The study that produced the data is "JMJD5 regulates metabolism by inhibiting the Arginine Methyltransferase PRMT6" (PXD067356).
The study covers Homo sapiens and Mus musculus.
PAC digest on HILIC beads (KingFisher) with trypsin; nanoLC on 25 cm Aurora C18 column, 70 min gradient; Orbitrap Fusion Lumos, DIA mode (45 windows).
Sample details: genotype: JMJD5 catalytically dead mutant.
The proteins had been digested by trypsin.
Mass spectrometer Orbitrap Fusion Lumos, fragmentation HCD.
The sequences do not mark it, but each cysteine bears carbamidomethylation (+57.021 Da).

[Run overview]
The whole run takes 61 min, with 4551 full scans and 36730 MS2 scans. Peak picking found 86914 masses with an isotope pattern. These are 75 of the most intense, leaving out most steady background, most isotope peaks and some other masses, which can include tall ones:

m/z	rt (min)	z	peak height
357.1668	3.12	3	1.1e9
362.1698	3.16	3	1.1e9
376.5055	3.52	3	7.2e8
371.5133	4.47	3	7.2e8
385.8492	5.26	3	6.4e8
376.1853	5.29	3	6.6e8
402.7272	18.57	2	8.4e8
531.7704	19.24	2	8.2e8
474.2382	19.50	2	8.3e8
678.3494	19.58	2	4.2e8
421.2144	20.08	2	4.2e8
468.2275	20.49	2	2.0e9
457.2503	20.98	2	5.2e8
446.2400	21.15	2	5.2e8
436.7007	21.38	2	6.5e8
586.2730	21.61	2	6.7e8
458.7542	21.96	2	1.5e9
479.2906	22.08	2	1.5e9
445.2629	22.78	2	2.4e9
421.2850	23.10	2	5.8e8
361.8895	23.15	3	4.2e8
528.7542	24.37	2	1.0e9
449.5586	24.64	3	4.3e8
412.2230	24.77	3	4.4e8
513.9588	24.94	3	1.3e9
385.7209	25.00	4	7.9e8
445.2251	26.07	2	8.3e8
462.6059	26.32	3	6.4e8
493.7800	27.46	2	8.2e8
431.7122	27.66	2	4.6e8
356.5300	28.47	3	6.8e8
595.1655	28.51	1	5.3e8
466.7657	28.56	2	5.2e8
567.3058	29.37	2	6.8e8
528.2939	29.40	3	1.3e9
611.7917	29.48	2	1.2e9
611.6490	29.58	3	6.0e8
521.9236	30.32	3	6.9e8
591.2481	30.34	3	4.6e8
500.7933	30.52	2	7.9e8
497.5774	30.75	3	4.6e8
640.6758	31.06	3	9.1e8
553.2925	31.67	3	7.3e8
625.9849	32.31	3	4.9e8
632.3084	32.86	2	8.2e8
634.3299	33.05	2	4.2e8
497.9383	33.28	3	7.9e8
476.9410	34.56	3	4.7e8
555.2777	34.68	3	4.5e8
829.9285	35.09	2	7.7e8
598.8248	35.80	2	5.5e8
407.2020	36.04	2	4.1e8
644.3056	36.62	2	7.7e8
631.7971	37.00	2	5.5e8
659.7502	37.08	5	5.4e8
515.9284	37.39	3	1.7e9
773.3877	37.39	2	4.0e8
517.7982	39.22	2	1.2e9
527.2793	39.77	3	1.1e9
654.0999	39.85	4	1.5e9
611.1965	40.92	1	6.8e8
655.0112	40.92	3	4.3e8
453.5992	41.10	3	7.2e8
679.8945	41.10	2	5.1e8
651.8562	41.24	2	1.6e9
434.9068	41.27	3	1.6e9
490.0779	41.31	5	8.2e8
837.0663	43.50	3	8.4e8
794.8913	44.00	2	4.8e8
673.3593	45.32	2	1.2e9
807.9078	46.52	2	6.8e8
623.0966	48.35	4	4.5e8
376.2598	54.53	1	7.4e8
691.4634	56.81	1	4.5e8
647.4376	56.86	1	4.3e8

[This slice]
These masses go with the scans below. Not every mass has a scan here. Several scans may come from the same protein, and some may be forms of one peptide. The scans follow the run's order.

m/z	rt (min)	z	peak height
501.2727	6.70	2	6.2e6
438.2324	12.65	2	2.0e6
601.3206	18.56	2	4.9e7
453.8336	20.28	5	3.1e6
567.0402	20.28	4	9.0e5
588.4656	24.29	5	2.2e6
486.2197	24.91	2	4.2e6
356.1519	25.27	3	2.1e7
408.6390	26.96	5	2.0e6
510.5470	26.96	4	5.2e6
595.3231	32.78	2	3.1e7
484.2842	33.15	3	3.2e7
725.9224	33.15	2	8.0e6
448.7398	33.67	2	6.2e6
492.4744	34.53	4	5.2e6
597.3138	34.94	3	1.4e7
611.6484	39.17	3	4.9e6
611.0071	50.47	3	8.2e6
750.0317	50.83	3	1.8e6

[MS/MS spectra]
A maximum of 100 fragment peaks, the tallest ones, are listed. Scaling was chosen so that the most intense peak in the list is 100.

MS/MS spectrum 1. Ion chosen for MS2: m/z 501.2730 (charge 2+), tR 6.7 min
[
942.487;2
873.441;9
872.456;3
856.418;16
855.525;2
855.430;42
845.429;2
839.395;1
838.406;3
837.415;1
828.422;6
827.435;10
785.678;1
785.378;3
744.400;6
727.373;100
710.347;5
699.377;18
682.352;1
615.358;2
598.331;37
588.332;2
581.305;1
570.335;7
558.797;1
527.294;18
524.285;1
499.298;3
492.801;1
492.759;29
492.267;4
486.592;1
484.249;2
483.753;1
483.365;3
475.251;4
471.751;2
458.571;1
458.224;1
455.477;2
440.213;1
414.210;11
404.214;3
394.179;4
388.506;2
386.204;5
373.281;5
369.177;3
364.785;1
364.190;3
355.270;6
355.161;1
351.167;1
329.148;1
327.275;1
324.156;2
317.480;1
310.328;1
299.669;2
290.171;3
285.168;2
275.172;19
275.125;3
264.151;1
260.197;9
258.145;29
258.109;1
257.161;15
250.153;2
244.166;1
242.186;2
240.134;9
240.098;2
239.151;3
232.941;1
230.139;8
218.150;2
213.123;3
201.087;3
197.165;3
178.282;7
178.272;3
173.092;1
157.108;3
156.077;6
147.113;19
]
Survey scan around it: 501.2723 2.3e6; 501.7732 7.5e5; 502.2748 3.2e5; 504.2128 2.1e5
Assignments: 147.11 (y1), 275.17 (y2), 404.21 (y3), 475.25 (y4), 588.33 (y5), 845.43 (y7), 285.17 (b2), 414.21 (b3), 527.29 (b4), 264.15 (b4^2), 598.33 (b5), 299.67 (b5^2), 727.37 (b6), 364.19 (b6^2), 855.43 (b7), 257.16 (y2-H2O), 258.15 (y2-NH3), 386.20 (y3-H2O), 458.22 (y4-NH3), 581.31 (b5-NH3), 710.35 (b6-NH3), 837.42 (b7-H2O), 838.41 (b7-NH3), 499.30 (a4), 570.34 (a5), 699.38 (a6), 827.44 (a7), 492.27 (precursor-H2O^2), 492.76 (precursor-NH3^2), 173.09 (internal AE-CO), 201.09 (internal AE), 240.10 (internal QE-H2O), 258.11 (internal QE), 329.15 (internal AEQ)
Putative peptide: RQEIAEQK (0.99)
From: Kinesin-like protein KIF3B (KIF3B, O15066) (or a close relative)

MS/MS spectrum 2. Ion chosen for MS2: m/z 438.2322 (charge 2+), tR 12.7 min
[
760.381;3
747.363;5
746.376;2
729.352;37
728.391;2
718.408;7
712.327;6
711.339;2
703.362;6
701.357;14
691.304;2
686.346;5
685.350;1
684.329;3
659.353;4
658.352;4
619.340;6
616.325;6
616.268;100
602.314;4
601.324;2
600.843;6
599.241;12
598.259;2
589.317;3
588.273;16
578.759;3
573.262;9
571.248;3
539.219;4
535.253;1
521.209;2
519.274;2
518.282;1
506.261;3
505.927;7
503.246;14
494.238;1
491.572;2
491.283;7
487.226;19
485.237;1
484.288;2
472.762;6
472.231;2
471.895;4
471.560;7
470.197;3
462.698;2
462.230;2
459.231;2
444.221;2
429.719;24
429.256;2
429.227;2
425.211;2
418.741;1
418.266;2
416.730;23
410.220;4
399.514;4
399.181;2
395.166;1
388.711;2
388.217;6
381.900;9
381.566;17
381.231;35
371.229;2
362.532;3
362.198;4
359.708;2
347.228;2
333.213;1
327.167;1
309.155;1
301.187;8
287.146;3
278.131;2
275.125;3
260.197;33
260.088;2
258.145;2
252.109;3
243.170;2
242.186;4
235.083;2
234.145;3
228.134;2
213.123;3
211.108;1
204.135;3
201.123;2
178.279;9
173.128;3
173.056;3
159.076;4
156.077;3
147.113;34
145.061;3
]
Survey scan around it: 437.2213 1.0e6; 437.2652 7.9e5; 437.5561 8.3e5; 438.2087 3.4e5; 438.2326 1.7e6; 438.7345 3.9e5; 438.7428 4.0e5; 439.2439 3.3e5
Assignments: 147.11 (y1), 260.20 (y2), 518.28 (y4), 487.23 (b4), 616.27 (b5), 729.35 (b6), 242.19 (y2-H2O), 243.17 (y2-NH3), 371.23 (y3-H2O), 470.20 (b4-NH3), 598.26 (b5-H2O), 599.24 (b5-NH3), 711.34 (b6-H2O), 712.33 (b6-NH3), 459.23 (a4), 588.27 (a5), 701.36 (a6), 429.23 (precursor-H2O^2), 429.72 (precursor-NH3^2)
Putative peptide: SNREEIK (0.70) or DRNTELK (0.10) or something else (0.20)
The evidence is split between these peptides.
From: Hypoxia-inducible factor 1-alpha inhibitor (Hif1an, Q8BLR9, Mus musculus), if the peptide is right
Further peaks fit a co-eluting peptide: NHDTAISSHTVK (3+, m/z 437.22): 252.11 (b2), 347.23 (y3), 484.29 (y4), 539.22 (b5), 658.35 (y6)

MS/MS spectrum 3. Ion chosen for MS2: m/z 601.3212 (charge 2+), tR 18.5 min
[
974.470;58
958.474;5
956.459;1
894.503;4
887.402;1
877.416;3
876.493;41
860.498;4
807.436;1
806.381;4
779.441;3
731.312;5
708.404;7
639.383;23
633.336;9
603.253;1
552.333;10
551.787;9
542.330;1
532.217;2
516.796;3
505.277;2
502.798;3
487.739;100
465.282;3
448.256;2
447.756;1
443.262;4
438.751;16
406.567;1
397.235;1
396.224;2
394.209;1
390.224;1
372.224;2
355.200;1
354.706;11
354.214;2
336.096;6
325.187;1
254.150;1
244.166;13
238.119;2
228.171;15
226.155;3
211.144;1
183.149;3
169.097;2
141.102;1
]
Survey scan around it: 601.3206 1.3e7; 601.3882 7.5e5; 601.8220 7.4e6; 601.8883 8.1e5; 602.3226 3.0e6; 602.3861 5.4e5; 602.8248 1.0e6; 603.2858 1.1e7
Assignments: no assignments
Putative peptide: not identified

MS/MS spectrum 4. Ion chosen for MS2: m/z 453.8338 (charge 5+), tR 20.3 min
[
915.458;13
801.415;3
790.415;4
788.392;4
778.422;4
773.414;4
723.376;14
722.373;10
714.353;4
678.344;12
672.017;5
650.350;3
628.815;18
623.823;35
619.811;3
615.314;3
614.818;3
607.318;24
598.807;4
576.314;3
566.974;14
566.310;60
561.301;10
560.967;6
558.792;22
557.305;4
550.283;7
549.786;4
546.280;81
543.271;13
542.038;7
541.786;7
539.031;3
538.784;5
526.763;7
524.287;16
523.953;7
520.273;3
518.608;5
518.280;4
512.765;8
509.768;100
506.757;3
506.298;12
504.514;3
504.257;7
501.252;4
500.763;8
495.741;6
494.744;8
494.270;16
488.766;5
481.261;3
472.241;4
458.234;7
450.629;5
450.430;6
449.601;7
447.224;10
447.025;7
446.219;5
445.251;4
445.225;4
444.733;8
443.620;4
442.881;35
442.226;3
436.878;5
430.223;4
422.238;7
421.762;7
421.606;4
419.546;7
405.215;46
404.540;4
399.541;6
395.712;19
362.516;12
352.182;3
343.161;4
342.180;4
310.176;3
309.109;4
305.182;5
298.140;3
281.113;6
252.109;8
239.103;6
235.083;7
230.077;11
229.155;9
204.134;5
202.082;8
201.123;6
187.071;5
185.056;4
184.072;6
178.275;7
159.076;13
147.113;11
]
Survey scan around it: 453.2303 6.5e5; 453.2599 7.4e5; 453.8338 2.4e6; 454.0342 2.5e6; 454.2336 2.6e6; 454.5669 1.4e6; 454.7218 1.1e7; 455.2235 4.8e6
Assignments: 147.11 (y1), 561.30 (y4), 494.27 (y8^2), 558.79 (y9^2), 607.32 (y10^2), 405.22 (y10^3), 672.02 (y16^3), 252.11 (b2), 801.42 (b6), 915.46 (b7), 458.23 (b7^2), 526.76 (b8^2), 615.31 (y5-NH3), 549.79 (y9-H2O^2), 550.28 (y9-NH3^2), 598.81 (y10-NH3^2), 235.08 (b2-NH3), 450.43 (precursor-NH3^5), 450.63 (precursor-NH3^5 M+1)
Putative peptide: NHVFRFNHPEQARAEREK (0.90)
From: Isoform 3 of Kinesin-like protein KIF1B (KIF1B, O60333-3) (or a close relative)

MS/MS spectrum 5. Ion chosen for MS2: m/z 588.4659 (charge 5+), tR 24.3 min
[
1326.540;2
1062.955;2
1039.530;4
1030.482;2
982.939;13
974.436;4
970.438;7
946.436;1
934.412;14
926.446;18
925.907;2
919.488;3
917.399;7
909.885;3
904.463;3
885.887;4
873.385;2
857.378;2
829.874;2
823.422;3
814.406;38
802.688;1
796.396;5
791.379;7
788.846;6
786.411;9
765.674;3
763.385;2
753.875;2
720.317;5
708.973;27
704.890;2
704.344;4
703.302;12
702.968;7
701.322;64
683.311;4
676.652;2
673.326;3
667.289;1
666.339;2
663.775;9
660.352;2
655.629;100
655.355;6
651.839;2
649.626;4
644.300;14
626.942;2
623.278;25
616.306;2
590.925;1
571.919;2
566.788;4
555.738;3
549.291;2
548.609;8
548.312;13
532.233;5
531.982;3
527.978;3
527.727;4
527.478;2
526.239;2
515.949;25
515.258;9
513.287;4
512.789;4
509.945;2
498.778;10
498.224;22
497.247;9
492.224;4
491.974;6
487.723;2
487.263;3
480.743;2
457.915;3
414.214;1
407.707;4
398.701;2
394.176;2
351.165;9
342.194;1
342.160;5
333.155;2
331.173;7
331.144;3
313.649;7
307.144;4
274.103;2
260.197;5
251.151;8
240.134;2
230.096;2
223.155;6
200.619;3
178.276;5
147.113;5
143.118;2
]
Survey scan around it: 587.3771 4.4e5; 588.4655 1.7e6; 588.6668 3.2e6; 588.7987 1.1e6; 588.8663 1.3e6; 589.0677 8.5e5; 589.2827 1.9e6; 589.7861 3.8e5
Assignments: 147.11 (y1), 307.14 (y2), 394.18 (y3), 667.29 (y5), 498.22 (y8^2), 555.74 (y9^2), 1326.54 (y11), 663.78 (y11^2), 720.32 (y12^2), 788.85 (y13^2), 526.24 (y13^3), 857.38 (y14^2), 571.92 (y14^3), 885.89 (y15^2), 590.93 (y15^3), 934.41 (y16^2), 623.28 (y16^3), 982.94 (y17^2), 655.63 (y17^3), 1062.96 (y18^2), 708.97 (y18^3), 765.67 (y20^3), 331.17 (b3), 515.26 (b5), 644.30 (b6), 701.32 (b7), 351.17 (b7^2), 814.41 (b8), 407.71 (b8^2), 974.44 (b9), 487.72 (b9^2), 925.91 (y16-NH3^2), 497.25 (b5-H2O), 313.65 (b6-H2O^2), 683.31 (b7-H2O), 342.16 (b7-H2O^2), 796.40 (b8-H2O), 398.70 (b8-H2O^2), 487.26 (a5), 616.31 (a6), 673.33 (a7), 786.41 (a8), 946.44 (a9), 223.16 (internal HI-CO), 251.15 (internal HI), 274.10 (internal SEG), 331.14 (internal GLC)
Putative peptide: RSSPSEGLCPPGHHISEDGRDCISCK (0.99)
From: Tumor necrosis factor receptor superfamily member 10B (TNFRSF10B, O14763)

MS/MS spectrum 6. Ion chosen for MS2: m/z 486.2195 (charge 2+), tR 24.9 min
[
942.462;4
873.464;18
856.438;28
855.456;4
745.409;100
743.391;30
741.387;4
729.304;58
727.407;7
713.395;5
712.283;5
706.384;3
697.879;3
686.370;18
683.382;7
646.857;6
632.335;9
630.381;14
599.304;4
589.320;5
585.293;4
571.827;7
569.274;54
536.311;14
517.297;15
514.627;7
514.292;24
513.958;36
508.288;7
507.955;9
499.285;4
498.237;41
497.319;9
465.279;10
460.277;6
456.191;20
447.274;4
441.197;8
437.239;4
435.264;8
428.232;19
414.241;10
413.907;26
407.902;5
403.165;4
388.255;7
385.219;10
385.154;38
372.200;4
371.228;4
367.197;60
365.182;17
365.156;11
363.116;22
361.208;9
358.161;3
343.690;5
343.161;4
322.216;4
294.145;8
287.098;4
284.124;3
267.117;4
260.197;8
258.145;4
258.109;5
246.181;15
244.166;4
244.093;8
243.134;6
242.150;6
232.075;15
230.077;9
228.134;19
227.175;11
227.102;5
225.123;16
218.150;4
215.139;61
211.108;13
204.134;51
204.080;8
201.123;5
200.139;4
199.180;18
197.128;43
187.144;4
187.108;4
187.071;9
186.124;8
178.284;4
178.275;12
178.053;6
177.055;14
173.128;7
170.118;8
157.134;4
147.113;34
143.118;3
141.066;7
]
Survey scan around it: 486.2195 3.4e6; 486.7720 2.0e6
Assignments: 147.11 (y1), 204.13 (y2), 367.20 (y3), 498.24 (y4), 569.27 (y5), 729.30 (y6), 365.16 (y6^2), 243.13 (b2), 403.17 (b3), 186.12 (y2-H2O), 187.11 (y2-NH3), 712.28 (y6-NH3), 225.12 (b2-H2O), 385.15 (b3-H2O), 456.19 (b4-H2O), 215.14 (a2), 363.12 (internal CAM)
Putative peptide: ELCAMYGK (0.99)
From: Isoform 3 of Kinesin-like protein KIF1B (KIF1B, O60333-3) (or a close relative)

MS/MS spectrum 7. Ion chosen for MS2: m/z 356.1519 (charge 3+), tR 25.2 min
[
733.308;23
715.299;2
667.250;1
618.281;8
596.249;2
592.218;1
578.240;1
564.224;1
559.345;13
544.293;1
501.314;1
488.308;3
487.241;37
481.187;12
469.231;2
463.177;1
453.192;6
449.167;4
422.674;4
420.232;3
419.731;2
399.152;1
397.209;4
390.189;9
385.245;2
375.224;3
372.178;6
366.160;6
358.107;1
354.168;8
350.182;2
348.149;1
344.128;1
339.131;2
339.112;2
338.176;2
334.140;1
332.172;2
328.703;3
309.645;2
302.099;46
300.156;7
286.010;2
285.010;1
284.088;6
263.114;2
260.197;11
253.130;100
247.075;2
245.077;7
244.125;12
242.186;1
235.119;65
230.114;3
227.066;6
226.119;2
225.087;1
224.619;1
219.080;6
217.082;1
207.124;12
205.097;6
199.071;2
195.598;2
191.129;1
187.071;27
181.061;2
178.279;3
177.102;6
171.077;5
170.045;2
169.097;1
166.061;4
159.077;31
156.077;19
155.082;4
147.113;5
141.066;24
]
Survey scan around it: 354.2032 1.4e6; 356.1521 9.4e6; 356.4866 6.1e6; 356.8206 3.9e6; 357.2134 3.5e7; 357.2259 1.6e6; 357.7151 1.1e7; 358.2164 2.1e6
Assignments: 156.08 (y1), 253.13 (y2), 390.19 (y3), 195.60 (y3^2), 487.24 (y4), 244.13 (y4^2), 618.28 (y5), 309.65 (y5^2), 733.31 (y6), 205.10 (b2), 334.14 (b3), 449.17 (b4), 235.12 (y2-H2O), 372.18 (y3-H2O), 469.23 (y4-H2O), 715.30 (y6-H2O), 422.67 (y7-H2O^2), 177.10 (a2), 284.09 (internal GED-H2O), 302.10 (internal GED), 332.17 (internal PHP), 344.13 (internal DMP), 366.16 (internal MPH), 481.19 (internal DMPH)
Putative peptide: FGEDMPHPH (0.99)
From: Protein deacetylase HDAC6 (HDAC6, Q9UBN7)

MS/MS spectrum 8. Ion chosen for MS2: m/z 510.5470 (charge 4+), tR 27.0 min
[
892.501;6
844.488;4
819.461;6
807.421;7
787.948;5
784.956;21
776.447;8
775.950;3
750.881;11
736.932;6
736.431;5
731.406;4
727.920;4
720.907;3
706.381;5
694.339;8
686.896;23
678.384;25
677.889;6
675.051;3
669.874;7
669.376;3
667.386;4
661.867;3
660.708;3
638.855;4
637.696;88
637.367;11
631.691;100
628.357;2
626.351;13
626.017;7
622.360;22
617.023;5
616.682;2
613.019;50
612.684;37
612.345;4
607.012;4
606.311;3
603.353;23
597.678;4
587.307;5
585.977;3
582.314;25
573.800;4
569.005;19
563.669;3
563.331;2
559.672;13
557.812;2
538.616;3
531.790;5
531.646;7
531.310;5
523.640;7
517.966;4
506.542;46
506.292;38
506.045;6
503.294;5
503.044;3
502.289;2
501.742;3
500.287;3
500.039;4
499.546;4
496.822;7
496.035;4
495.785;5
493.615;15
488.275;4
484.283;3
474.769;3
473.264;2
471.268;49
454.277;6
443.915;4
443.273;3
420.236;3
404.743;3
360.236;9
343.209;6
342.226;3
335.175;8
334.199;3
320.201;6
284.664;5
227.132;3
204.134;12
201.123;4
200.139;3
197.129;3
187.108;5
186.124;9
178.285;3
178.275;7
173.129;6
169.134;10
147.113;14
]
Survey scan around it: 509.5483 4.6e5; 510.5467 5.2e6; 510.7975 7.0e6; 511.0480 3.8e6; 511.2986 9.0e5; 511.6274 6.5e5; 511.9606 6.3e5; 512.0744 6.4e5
Assignments: 147.11 (y1), 204.13 (y2), 335.18 (y3), 488.28 (y9^2), 686.90 (y12^2), 736.43 (y13^2), 784.96 (y14^2), 523.64 (y14^3), 892.50 (y16^2), 628.36 (y17^3), 343.21 (b3), 471.27 (b4), 284.66 (b5^2), 667.39 (b6), 334.20 (b6^2), 661.87 (b12^2), 493.62 (b13^3), 531.31 (b14^3), 569.01 (b15^3), 612.68 (b16^3), 631.69 (b17^3), 186.12 (y2-H2O), 187.11 (y2-NH3), 557.81 (y10-NH3^2), 677.89 (y12-H2O^2), 678.38 (y12-NH3^2), 727.92 (y13-NH3^2), 775.95 (y14-H2O^2), 776.45 (y14-NH3^2), 227.13 (b4-H2O^2), 731.41 (b13-NH3^2), 787.95 (b14-NH3^2), 844.49 (b15-NH3^2), 443.27 (a4), 506.05 (precursor-H2O^4), 506.29 (precursor-NH3^4), 169.13 (internal PV-CO), 197.13 (internal PV), 506.54 (precursor-NH3^4 M+1), 531.65 (b14^3 M+1), 613.02 (b16^3 M+1), 736.93 (y13^2 M+1)
Putative peptide: RVSQPVQLRSGNRIIMGK (0.99)
From: Isoform 3 of Kinesin-like protein KIF1B (KIF1B, O60333-3) (or a close relative)

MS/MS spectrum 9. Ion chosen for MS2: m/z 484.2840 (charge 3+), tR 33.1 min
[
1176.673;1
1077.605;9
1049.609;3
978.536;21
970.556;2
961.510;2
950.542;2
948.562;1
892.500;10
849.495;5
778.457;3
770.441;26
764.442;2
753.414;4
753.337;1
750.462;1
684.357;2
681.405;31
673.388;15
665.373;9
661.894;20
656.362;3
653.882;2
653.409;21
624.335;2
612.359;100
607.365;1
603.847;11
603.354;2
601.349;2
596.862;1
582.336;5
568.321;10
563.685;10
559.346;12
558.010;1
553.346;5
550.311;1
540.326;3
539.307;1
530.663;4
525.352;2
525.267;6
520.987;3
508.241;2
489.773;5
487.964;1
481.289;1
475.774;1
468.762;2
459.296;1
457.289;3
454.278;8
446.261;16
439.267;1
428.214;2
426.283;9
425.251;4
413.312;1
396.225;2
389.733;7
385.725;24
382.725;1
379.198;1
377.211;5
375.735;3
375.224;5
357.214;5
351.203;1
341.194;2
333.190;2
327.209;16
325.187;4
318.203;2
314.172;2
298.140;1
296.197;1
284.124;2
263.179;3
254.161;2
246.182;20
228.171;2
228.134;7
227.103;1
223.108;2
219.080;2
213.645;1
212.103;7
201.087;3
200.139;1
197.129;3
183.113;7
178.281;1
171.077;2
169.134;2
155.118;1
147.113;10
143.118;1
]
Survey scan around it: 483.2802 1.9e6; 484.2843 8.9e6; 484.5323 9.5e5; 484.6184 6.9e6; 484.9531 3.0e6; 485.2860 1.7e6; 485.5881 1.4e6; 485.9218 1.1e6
Assignments: 147.11 (y1), 246.18 (y2), 375.22 (y3), 446.26 (y4), 559.35 (y5), 673.39 (y6), 770.44 (y7), 385.73 (y7^2), 970.56 (y9), 612.36 (y11^2), 661.89 (y12^2), 228.13 (b3), 325.19 (b4), 481.29 (b5), 568.32 (b6), 681.41 (b7), 778.46 (b8), 389.73 (b8^2), 892.50 (b9), 228.17 (y2-H2O), 357.21 (y3-H2O), 656.36 (y6-NH3), 753.41 (y7-NH3), 377.21 (y7-NH3^2), 603.35 (y11-H2O^2), 603.85 (y11-NH3^2), 550.31 (b6-H2O), 200.14 (a3), 540.33 (a6), 653.41 (a7), 750.46 (a8), 169.13 (internal VP-CO), 197.13 (internal VP), 201.09 (internal AE), 212.10 (internal PN), 254.16 (internal PR), 314.17 (internal LAE), 341.19 (internal PRS), 396.23 (internal PNLA), 428.21 (internal NLAE), 454.28 (internal PRSI), 525.27 (internal PNLAE), 624.34 (internal PNLAEV), 665.37 (internal PRSIPN)
Putative peptide: GAVPRSIPNLAEVK (0.99)
From: Protein deacetylase HDAC6 (HDAC6, Q9UBN7)

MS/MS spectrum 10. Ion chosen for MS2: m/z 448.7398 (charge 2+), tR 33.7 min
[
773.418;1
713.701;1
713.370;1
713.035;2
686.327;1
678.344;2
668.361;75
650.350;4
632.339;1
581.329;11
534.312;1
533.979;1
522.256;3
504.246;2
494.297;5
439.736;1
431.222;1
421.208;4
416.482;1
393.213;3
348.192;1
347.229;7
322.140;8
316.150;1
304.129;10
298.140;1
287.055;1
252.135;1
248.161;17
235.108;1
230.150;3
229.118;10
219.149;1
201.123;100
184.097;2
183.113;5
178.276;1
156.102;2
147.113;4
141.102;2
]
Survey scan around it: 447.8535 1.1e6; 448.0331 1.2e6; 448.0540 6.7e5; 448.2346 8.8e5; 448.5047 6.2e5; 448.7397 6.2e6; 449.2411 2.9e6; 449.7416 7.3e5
Assignments: 147.11 (y1), 248.16 (y2), 347.23 (y3), 494.30 (y4), 581.33 (y5), 668.36 (y6), 229.12 (b2), 316.15 (b3), 230.15 (y2-H2O), 650.35 (y6-H2O), 298.14 (b3-H2O), 201.12 (a2), 439.74 (precursor-H2O^2), 235.11 (internal SF), 304.13 (internal SSF-H2O), 322.14 (internal SSF), 348.19 (internal FVT), 421.21 (internal SSFV)
Putative peptide: DLSSFVTK (0.99)
From: Kinesin-like protein KIF3B (KIF3B, O15066) (or a close relative)

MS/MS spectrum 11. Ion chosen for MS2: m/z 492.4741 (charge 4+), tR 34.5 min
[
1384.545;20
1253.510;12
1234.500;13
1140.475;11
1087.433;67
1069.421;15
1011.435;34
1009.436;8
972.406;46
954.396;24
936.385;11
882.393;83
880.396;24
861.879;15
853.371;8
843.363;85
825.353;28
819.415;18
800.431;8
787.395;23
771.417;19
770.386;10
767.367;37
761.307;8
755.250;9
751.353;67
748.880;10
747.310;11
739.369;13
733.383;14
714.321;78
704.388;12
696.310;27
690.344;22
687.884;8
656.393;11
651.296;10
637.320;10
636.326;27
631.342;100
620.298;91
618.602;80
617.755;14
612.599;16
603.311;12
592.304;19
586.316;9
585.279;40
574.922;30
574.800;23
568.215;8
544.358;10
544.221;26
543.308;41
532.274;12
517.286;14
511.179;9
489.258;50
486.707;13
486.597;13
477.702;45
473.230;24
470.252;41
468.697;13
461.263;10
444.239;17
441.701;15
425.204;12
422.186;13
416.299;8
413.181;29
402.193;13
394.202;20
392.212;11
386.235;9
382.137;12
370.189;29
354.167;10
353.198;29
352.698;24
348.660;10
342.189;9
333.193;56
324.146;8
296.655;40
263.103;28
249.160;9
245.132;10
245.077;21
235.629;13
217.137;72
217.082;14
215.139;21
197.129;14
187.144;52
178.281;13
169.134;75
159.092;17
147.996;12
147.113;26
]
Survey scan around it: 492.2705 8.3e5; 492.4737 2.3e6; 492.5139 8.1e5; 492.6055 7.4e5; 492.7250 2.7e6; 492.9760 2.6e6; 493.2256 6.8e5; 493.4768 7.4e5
Assignments: 147.11 (y1), 333.19 (y2), 470.25 (y3), 235.63 (y3^2), 585.28 (y4), 714.32 (y5), 843.36 (y6), 422.19 (y6^2), 972.41 (y7), 486.71 (y7^2), 1087.43 (y8), 544.22 (y8^2), 1234.50 (y9), 617.76 (y9^2), 861.88 (y13^2), 574.92 (y13^3), 618.60 (y14^3), 245.13 (b2), 586.32 (b5), 733.38 (b6), 696.31 (y5-H2O), 348.66 (y5-H2O^2), 825.35 (y6-H2O), 413.18 (y6-H2O^2), 954.40 (y7-H2O), 477.70 (y7-H2O^2), 1069.42 (y8-H2O), 853.37 (y13-NH3^2), 217.14 (a2), 342.19 (internal NRA), 382.14 (internal EDH), 402.19 (internal MNR), 473.23 (internal MNRA), 489.26 (internal NRAF), 511.18 (internal EEDH), 568.22 (internal EDHW), 159.09 (imm W)
Putative peptide: IMNRAFFDEEEDHWK (0.99)
From: Kinesin-like protein KIF3B (KIF3B, O15066)

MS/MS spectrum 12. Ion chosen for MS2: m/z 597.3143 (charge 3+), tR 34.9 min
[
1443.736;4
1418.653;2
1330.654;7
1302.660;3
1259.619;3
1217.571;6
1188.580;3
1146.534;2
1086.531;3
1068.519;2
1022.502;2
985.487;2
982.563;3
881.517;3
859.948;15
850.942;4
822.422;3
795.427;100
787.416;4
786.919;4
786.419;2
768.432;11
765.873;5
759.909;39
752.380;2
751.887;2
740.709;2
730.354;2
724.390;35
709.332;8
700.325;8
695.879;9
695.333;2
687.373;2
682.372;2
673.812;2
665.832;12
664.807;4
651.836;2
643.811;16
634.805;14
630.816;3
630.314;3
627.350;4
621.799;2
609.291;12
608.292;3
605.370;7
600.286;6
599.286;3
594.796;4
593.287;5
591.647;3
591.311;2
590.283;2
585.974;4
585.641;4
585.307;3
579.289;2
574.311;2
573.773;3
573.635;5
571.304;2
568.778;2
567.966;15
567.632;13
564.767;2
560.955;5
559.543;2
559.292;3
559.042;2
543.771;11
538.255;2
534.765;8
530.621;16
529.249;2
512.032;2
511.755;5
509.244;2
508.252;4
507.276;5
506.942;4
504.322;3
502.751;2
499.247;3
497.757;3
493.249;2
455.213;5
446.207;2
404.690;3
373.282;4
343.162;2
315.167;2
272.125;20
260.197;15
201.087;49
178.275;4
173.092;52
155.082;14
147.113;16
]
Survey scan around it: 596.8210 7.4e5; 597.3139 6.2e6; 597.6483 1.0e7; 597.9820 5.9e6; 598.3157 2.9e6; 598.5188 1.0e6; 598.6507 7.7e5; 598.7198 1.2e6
Assignments: 147.11 (y1), 260.20 (y2), 373.28 (y3), 504.32 (y4), 605.37 (y5), 768.43 (y6), 881.52 (y7), 982.56 (y8), 627.35 (y10^2), 695.88 (y11^2), 724.39 (y12^2), 759.91 (y13^2), 506.94 (y13^3), 795.43 (y14^2), 530.62 (y14^3), 859.95 (y15^2), 573.64 (y15^3), 201.09 (b2), 272.13 (b3), 343.16 (b4), 404.69 (b8^2), 455.21 (b9^2), 1022.50 (b10), 511.76 (b10^2), 593.29 (b11^2), 643.81 (b12^2), 709.33 (b13^2), 765.87 (b14^2), 822.42 (b15^2), 687.37 (y11-NH3^2), 786.42 (y14-H2O^2), 786.92 (y14-NH3^2), 850.94 (y15-H2O^2), 446.21 (b9-H2O^2), 502.75 (b10-H2O^2), 634.81 (b12-H2O^2), 700.33 (b13-H2O^2), 173.09 (a2), 315.17 (a4), 591.31 (precursor-H2O^3), 509.24 (internal LYTM), 507.28 (y13^3 M+1), 591.65 (precursor-H2O^3 M+1), 787.42 (y14-NH3^2 M+1)
Putative peptide: AEAAGHRDTLYTMLIK (0.99)
From: Tumor necrosis factor receptor superfamily member 10B (TNFRSF10B, O14763)

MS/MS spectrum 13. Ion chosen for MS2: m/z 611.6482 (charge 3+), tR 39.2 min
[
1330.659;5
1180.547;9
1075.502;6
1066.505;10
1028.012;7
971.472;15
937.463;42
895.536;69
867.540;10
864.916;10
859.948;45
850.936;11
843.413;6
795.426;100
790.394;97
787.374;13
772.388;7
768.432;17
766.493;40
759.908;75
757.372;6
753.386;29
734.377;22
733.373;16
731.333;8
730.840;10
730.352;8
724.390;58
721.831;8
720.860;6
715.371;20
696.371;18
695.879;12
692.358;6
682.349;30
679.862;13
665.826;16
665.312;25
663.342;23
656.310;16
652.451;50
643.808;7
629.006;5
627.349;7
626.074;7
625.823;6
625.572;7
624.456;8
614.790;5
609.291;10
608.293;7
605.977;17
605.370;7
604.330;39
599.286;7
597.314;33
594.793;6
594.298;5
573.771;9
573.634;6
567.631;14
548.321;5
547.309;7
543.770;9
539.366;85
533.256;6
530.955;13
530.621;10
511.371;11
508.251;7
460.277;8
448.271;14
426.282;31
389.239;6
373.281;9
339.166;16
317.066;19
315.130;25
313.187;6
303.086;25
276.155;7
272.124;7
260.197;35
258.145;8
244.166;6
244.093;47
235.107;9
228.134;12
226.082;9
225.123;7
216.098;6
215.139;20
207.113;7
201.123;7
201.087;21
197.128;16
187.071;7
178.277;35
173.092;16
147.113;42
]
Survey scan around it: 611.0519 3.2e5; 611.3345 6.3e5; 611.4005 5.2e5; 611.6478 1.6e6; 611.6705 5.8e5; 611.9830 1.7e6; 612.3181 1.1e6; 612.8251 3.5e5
Against scan 12, this peptide measures about 43.00 Da heavier. Shared peaks include scan 12's y10^2, y11^2, y12^2, y13^2, y14^2, y14^3, y15^2 and y15^3. Shifted by that mass, divided by the ion's charge: scan 12's b2 to 244.09, b3 to 315.13, b10^2 to 533.26, b11^2 to 614.79, b12^2 to 665.31.
Assignments: 147.11 (y1), 260.20 (y2), 373.28 (y3), 605.37 (y5), 768.43 (y6), 627.35 (y10^2), 695.88 (y11^2), 724.39 (y12^2), 759.91 (y13^2), 795.43 (y14^2), 530.62 (y14^3), 859.95 (y15^2), 573.63 (y15^3), 244.09 (b2), 315.13 (b3), 533.26 (b10^2), 614.79 (b11^2), 665.31 (b12^2), 730.84 (b13^2), 787.37 (b14^2), 850.94 (y15-H2O^2), 226.08 (b2-H2O), 656.31 (b12-H2O^2), 721.83 (b13-H2O^2), 216.10 (a2), 605.98 (precursor-NH3^3), 272.12 (internal EAA), 530.96 (y14^3 M+1)
Putative peptide: [+43.0058]-AEAAGHRDTLYTMLIK (0.75) or something else (0.25)
From: Tumor necrosis factor receptor superfamily member 10B (TNFRSF10B, O14763), if the peptide is right

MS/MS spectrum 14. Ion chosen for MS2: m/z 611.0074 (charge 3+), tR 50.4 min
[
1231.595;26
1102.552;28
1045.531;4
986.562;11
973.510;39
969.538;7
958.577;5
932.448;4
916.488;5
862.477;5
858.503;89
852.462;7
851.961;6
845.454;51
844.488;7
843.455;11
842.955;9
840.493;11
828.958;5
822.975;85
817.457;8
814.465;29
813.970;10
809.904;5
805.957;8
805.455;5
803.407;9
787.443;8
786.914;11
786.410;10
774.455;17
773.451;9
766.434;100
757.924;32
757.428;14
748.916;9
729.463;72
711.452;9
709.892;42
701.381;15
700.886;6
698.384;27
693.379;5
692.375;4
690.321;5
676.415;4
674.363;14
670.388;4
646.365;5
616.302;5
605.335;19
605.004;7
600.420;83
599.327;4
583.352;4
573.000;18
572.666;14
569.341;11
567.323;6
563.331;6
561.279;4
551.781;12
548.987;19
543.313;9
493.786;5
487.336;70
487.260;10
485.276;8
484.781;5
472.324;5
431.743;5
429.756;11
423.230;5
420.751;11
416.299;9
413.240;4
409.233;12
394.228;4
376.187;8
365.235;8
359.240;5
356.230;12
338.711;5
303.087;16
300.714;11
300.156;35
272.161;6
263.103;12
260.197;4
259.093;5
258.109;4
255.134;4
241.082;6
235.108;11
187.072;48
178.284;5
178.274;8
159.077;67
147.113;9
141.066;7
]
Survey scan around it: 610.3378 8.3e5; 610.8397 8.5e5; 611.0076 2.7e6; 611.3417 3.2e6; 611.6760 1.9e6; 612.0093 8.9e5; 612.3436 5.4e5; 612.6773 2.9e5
Assignments: 147.11 (y1), 260.20 (y2), 416.30 (y3), 487.34 (y4), 600.42 (y5), 300.71 (y5^2), 729.46 (y6), 365.24 (y6^2), 858.50 (y7), 429.76 (y7^2), 986.56 (y8), 493.79 (y8^2), 567.32 (y9^2), 709.89 (y11^2), 766.43 (y12^2), 822.98 (y13^2), 548.99 (y13^3), 572.67 (y14^3), 187.07 (b2), 300.16 (b3), 413.24 (b4), 569.34 (b5), 698.38 (b6), 845.45 (b7), 423.23 (b7^2), 973.51 (b8), 487.26 (b8^2), 1102.55 (b9), 551.78 (b9^2), 1231.60 (b10), 616.30 (b10^2), 786.41 (b13^2), 842.96 (b14^2), 711.45 (y6-H2O), 356.23 (y6-H2O^2), 840.49 (y7-H2O), 420.75 (y7-H2O^2), 969.54 (y8-NH3), 484.78 (y8-H2O^2), 485.28 (y8-NH3^2), 700.89 (y11-H2O^2), 701.38 (y11-NH3^2), 757.43 (y12-H2O^2), 757.92 (y12-NH3^2), 813.97 (y13-H2O^2), 814.47 (y13-NH3^2), 159.08 (a2), 272.16 (a3), 670.39 (a6), 817.46 (a7), 605.00 (precursor-H2O^3), 605.34 (precursor-NH3^3), 241.08 (internal EE-H2O), 258.11 (internal QE), 259.09 (internal EE), 561.28 (internal REFQ), 573.00 (y14^3 M+1), 786.91 (b13^2 M+1), 843.46 (b14^2 M+1)
Putative peptide: DALLREFQEEIARLK (0.99)
From: Kinesin-like protein KIF3B (KIF3B, O15066)

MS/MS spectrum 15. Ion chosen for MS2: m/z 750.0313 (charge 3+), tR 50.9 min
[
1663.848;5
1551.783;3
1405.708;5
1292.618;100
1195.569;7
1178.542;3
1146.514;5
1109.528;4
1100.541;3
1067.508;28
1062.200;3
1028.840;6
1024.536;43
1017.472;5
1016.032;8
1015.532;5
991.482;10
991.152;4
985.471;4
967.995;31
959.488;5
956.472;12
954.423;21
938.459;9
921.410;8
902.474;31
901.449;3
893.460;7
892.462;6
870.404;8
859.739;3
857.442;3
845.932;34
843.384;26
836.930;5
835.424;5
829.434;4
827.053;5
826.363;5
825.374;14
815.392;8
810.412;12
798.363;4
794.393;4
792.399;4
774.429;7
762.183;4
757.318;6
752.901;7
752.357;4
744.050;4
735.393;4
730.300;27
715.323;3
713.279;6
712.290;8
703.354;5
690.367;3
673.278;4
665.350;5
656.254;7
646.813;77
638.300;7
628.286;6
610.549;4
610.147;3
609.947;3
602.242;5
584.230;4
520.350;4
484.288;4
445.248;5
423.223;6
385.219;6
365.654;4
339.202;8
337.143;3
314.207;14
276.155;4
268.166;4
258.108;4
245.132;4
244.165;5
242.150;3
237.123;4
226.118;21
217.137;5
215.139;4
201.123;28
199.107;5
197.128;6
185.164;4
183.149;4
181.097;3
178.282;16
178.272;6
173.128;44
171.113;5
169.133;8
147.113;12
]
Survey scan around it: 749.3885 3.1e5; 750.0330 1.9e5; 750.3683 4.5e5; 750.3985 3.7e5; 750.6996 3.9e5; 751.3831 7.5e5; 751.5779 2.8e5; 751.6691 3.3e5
Assignments: 147.11 (y1), 276.16 (y2), 423.22 (y3), 665.35 (y5), 794.39 (y6), 954.42 (y7), 1067.51 (y8), 1195.57 (y9), 1292.62 (y10), 646.81 (y10^2), 1405.71 (y11), 703.35 (y11^2), 258.11 (b2), 602.24 (b5), 673.28 (b6), 730.30 (b7), 843.38 (b8), 956.47 (b9), 1178.54 (y9-NH3), 638.30 (y10-NH3^2), 584.23 (b5-H2O), 656.25 (b6-NH3), 712.29 (b7-H2O), 713.28 (b7-NH3), 825.37 (b8-H2O), 826.36 (b8-NH3), 938.46 (b9-H2O), 815.39 (a8), 171.11 (internal GI), 226.12 (internal PQ), 242.15 (internal QL), 339.20 (internal IPQ), 757.32 (internal PQLCEE)
Putative peptide: QEESQAGIIPQLCEELFEK (0.99)
From: Isoform 3 of Kinesin-like protein KIF1B (KIF1B, O60333-3) (or a close relative)
Further peaks fit a co-eluting peptide: TVLMLADQMISRIEYVHTK (3+, m/z 750.07): 201.12 (b2), 314.21 (b3), 385.22 (y3), 445.25 (b4), 484.29 (y4)

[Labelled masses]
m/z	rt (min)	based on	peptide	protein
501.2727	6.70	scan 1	RQEIAEQK	KIF3B (or a close relative)
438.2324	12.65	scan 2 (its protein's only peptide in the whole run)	SNREEIK (uncertain)	Hif1an, if the peptide is right (rests on one peptide)
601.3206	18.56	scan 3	not assigned	-
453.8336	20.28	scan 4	NHVFRFNHPEQARAEREK	KIF1B (or a close relative)
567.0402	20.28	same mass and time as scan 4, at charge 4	NHVFRFNHPEQARAEREK	KIF1B (or a close relative)
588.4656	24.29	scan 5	RSSPSEGLCPPGHHISEDGRDCISCK	TNFRSF10B
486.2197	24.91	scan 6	ELCAMYGK	KIF1B (or a close relative)
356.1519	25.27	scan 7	FGEDMPHPH	HDAC6
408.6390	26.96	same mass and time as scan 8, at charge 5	RVSQPVQLRSGNRIIMGK	KIF1B (or a close relative)
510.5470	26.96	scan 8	RVSQPVQLRSGNRIIMGK	KIF1B (or a close relative)
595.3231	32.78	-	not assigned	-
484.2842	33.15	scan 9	GAVPRSIPNLAEVK	HDAC6
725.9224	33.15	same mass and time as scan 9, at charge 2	GAVPRSIPNLAEVK	HDAC6
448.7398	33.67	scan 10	DLSSFVTK	KIF3B (or a close relative)
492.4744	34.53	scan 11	IMNRAFFDEEEDHWK	KIF3B
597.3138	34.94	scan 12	AEAAGHRDTLYTMLIK	TNFRSF10B
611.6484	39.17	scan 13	[+43.0058]-AEAAGHRDTLYTMLIK (uncertain)	TNFRSF10B, if the peptide is right
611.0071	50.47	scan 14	DALLREFQEEIARLK	KIF3B
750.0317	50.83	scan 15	QEESQAGIIPQLCEELFEK	KIF1B (or a close relative)

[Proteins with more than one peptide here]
- Scans 1, 10, 11 and 14: 4 peptides of Kinesin-like protein KIF3B (KIF3B, O15066). These scans cover residues 178-185, 352-366, 496-503 and 599-613 of its 747 residues. 2 of the peptides could also come from a close relative.
- Scans 4, 6, 8 and 15: 4 peptides of Isoform 3 of Kinesin-like protein KIF1B (KIF1B, O60333-3). These scans cover residues 111-129, 565-600 and 769-776 of its 1153 residues. Each could also come from a close relative.
- Scans 5 and 12: 2 peptides of Tumor necrosis factor receptor superfamily member 10B (TNFRSF10B, O14763). These scans cover residues 73-98 and 373-388 of its 440 residues. Scan 13 may belong here too.
- Scans 7 and 9: 2 peptides of Protein deacetylase HDAC6 (HDAC6, Q9UBN7). These scans cover residues 38-51 and 1207-1215 of its 1215 residues.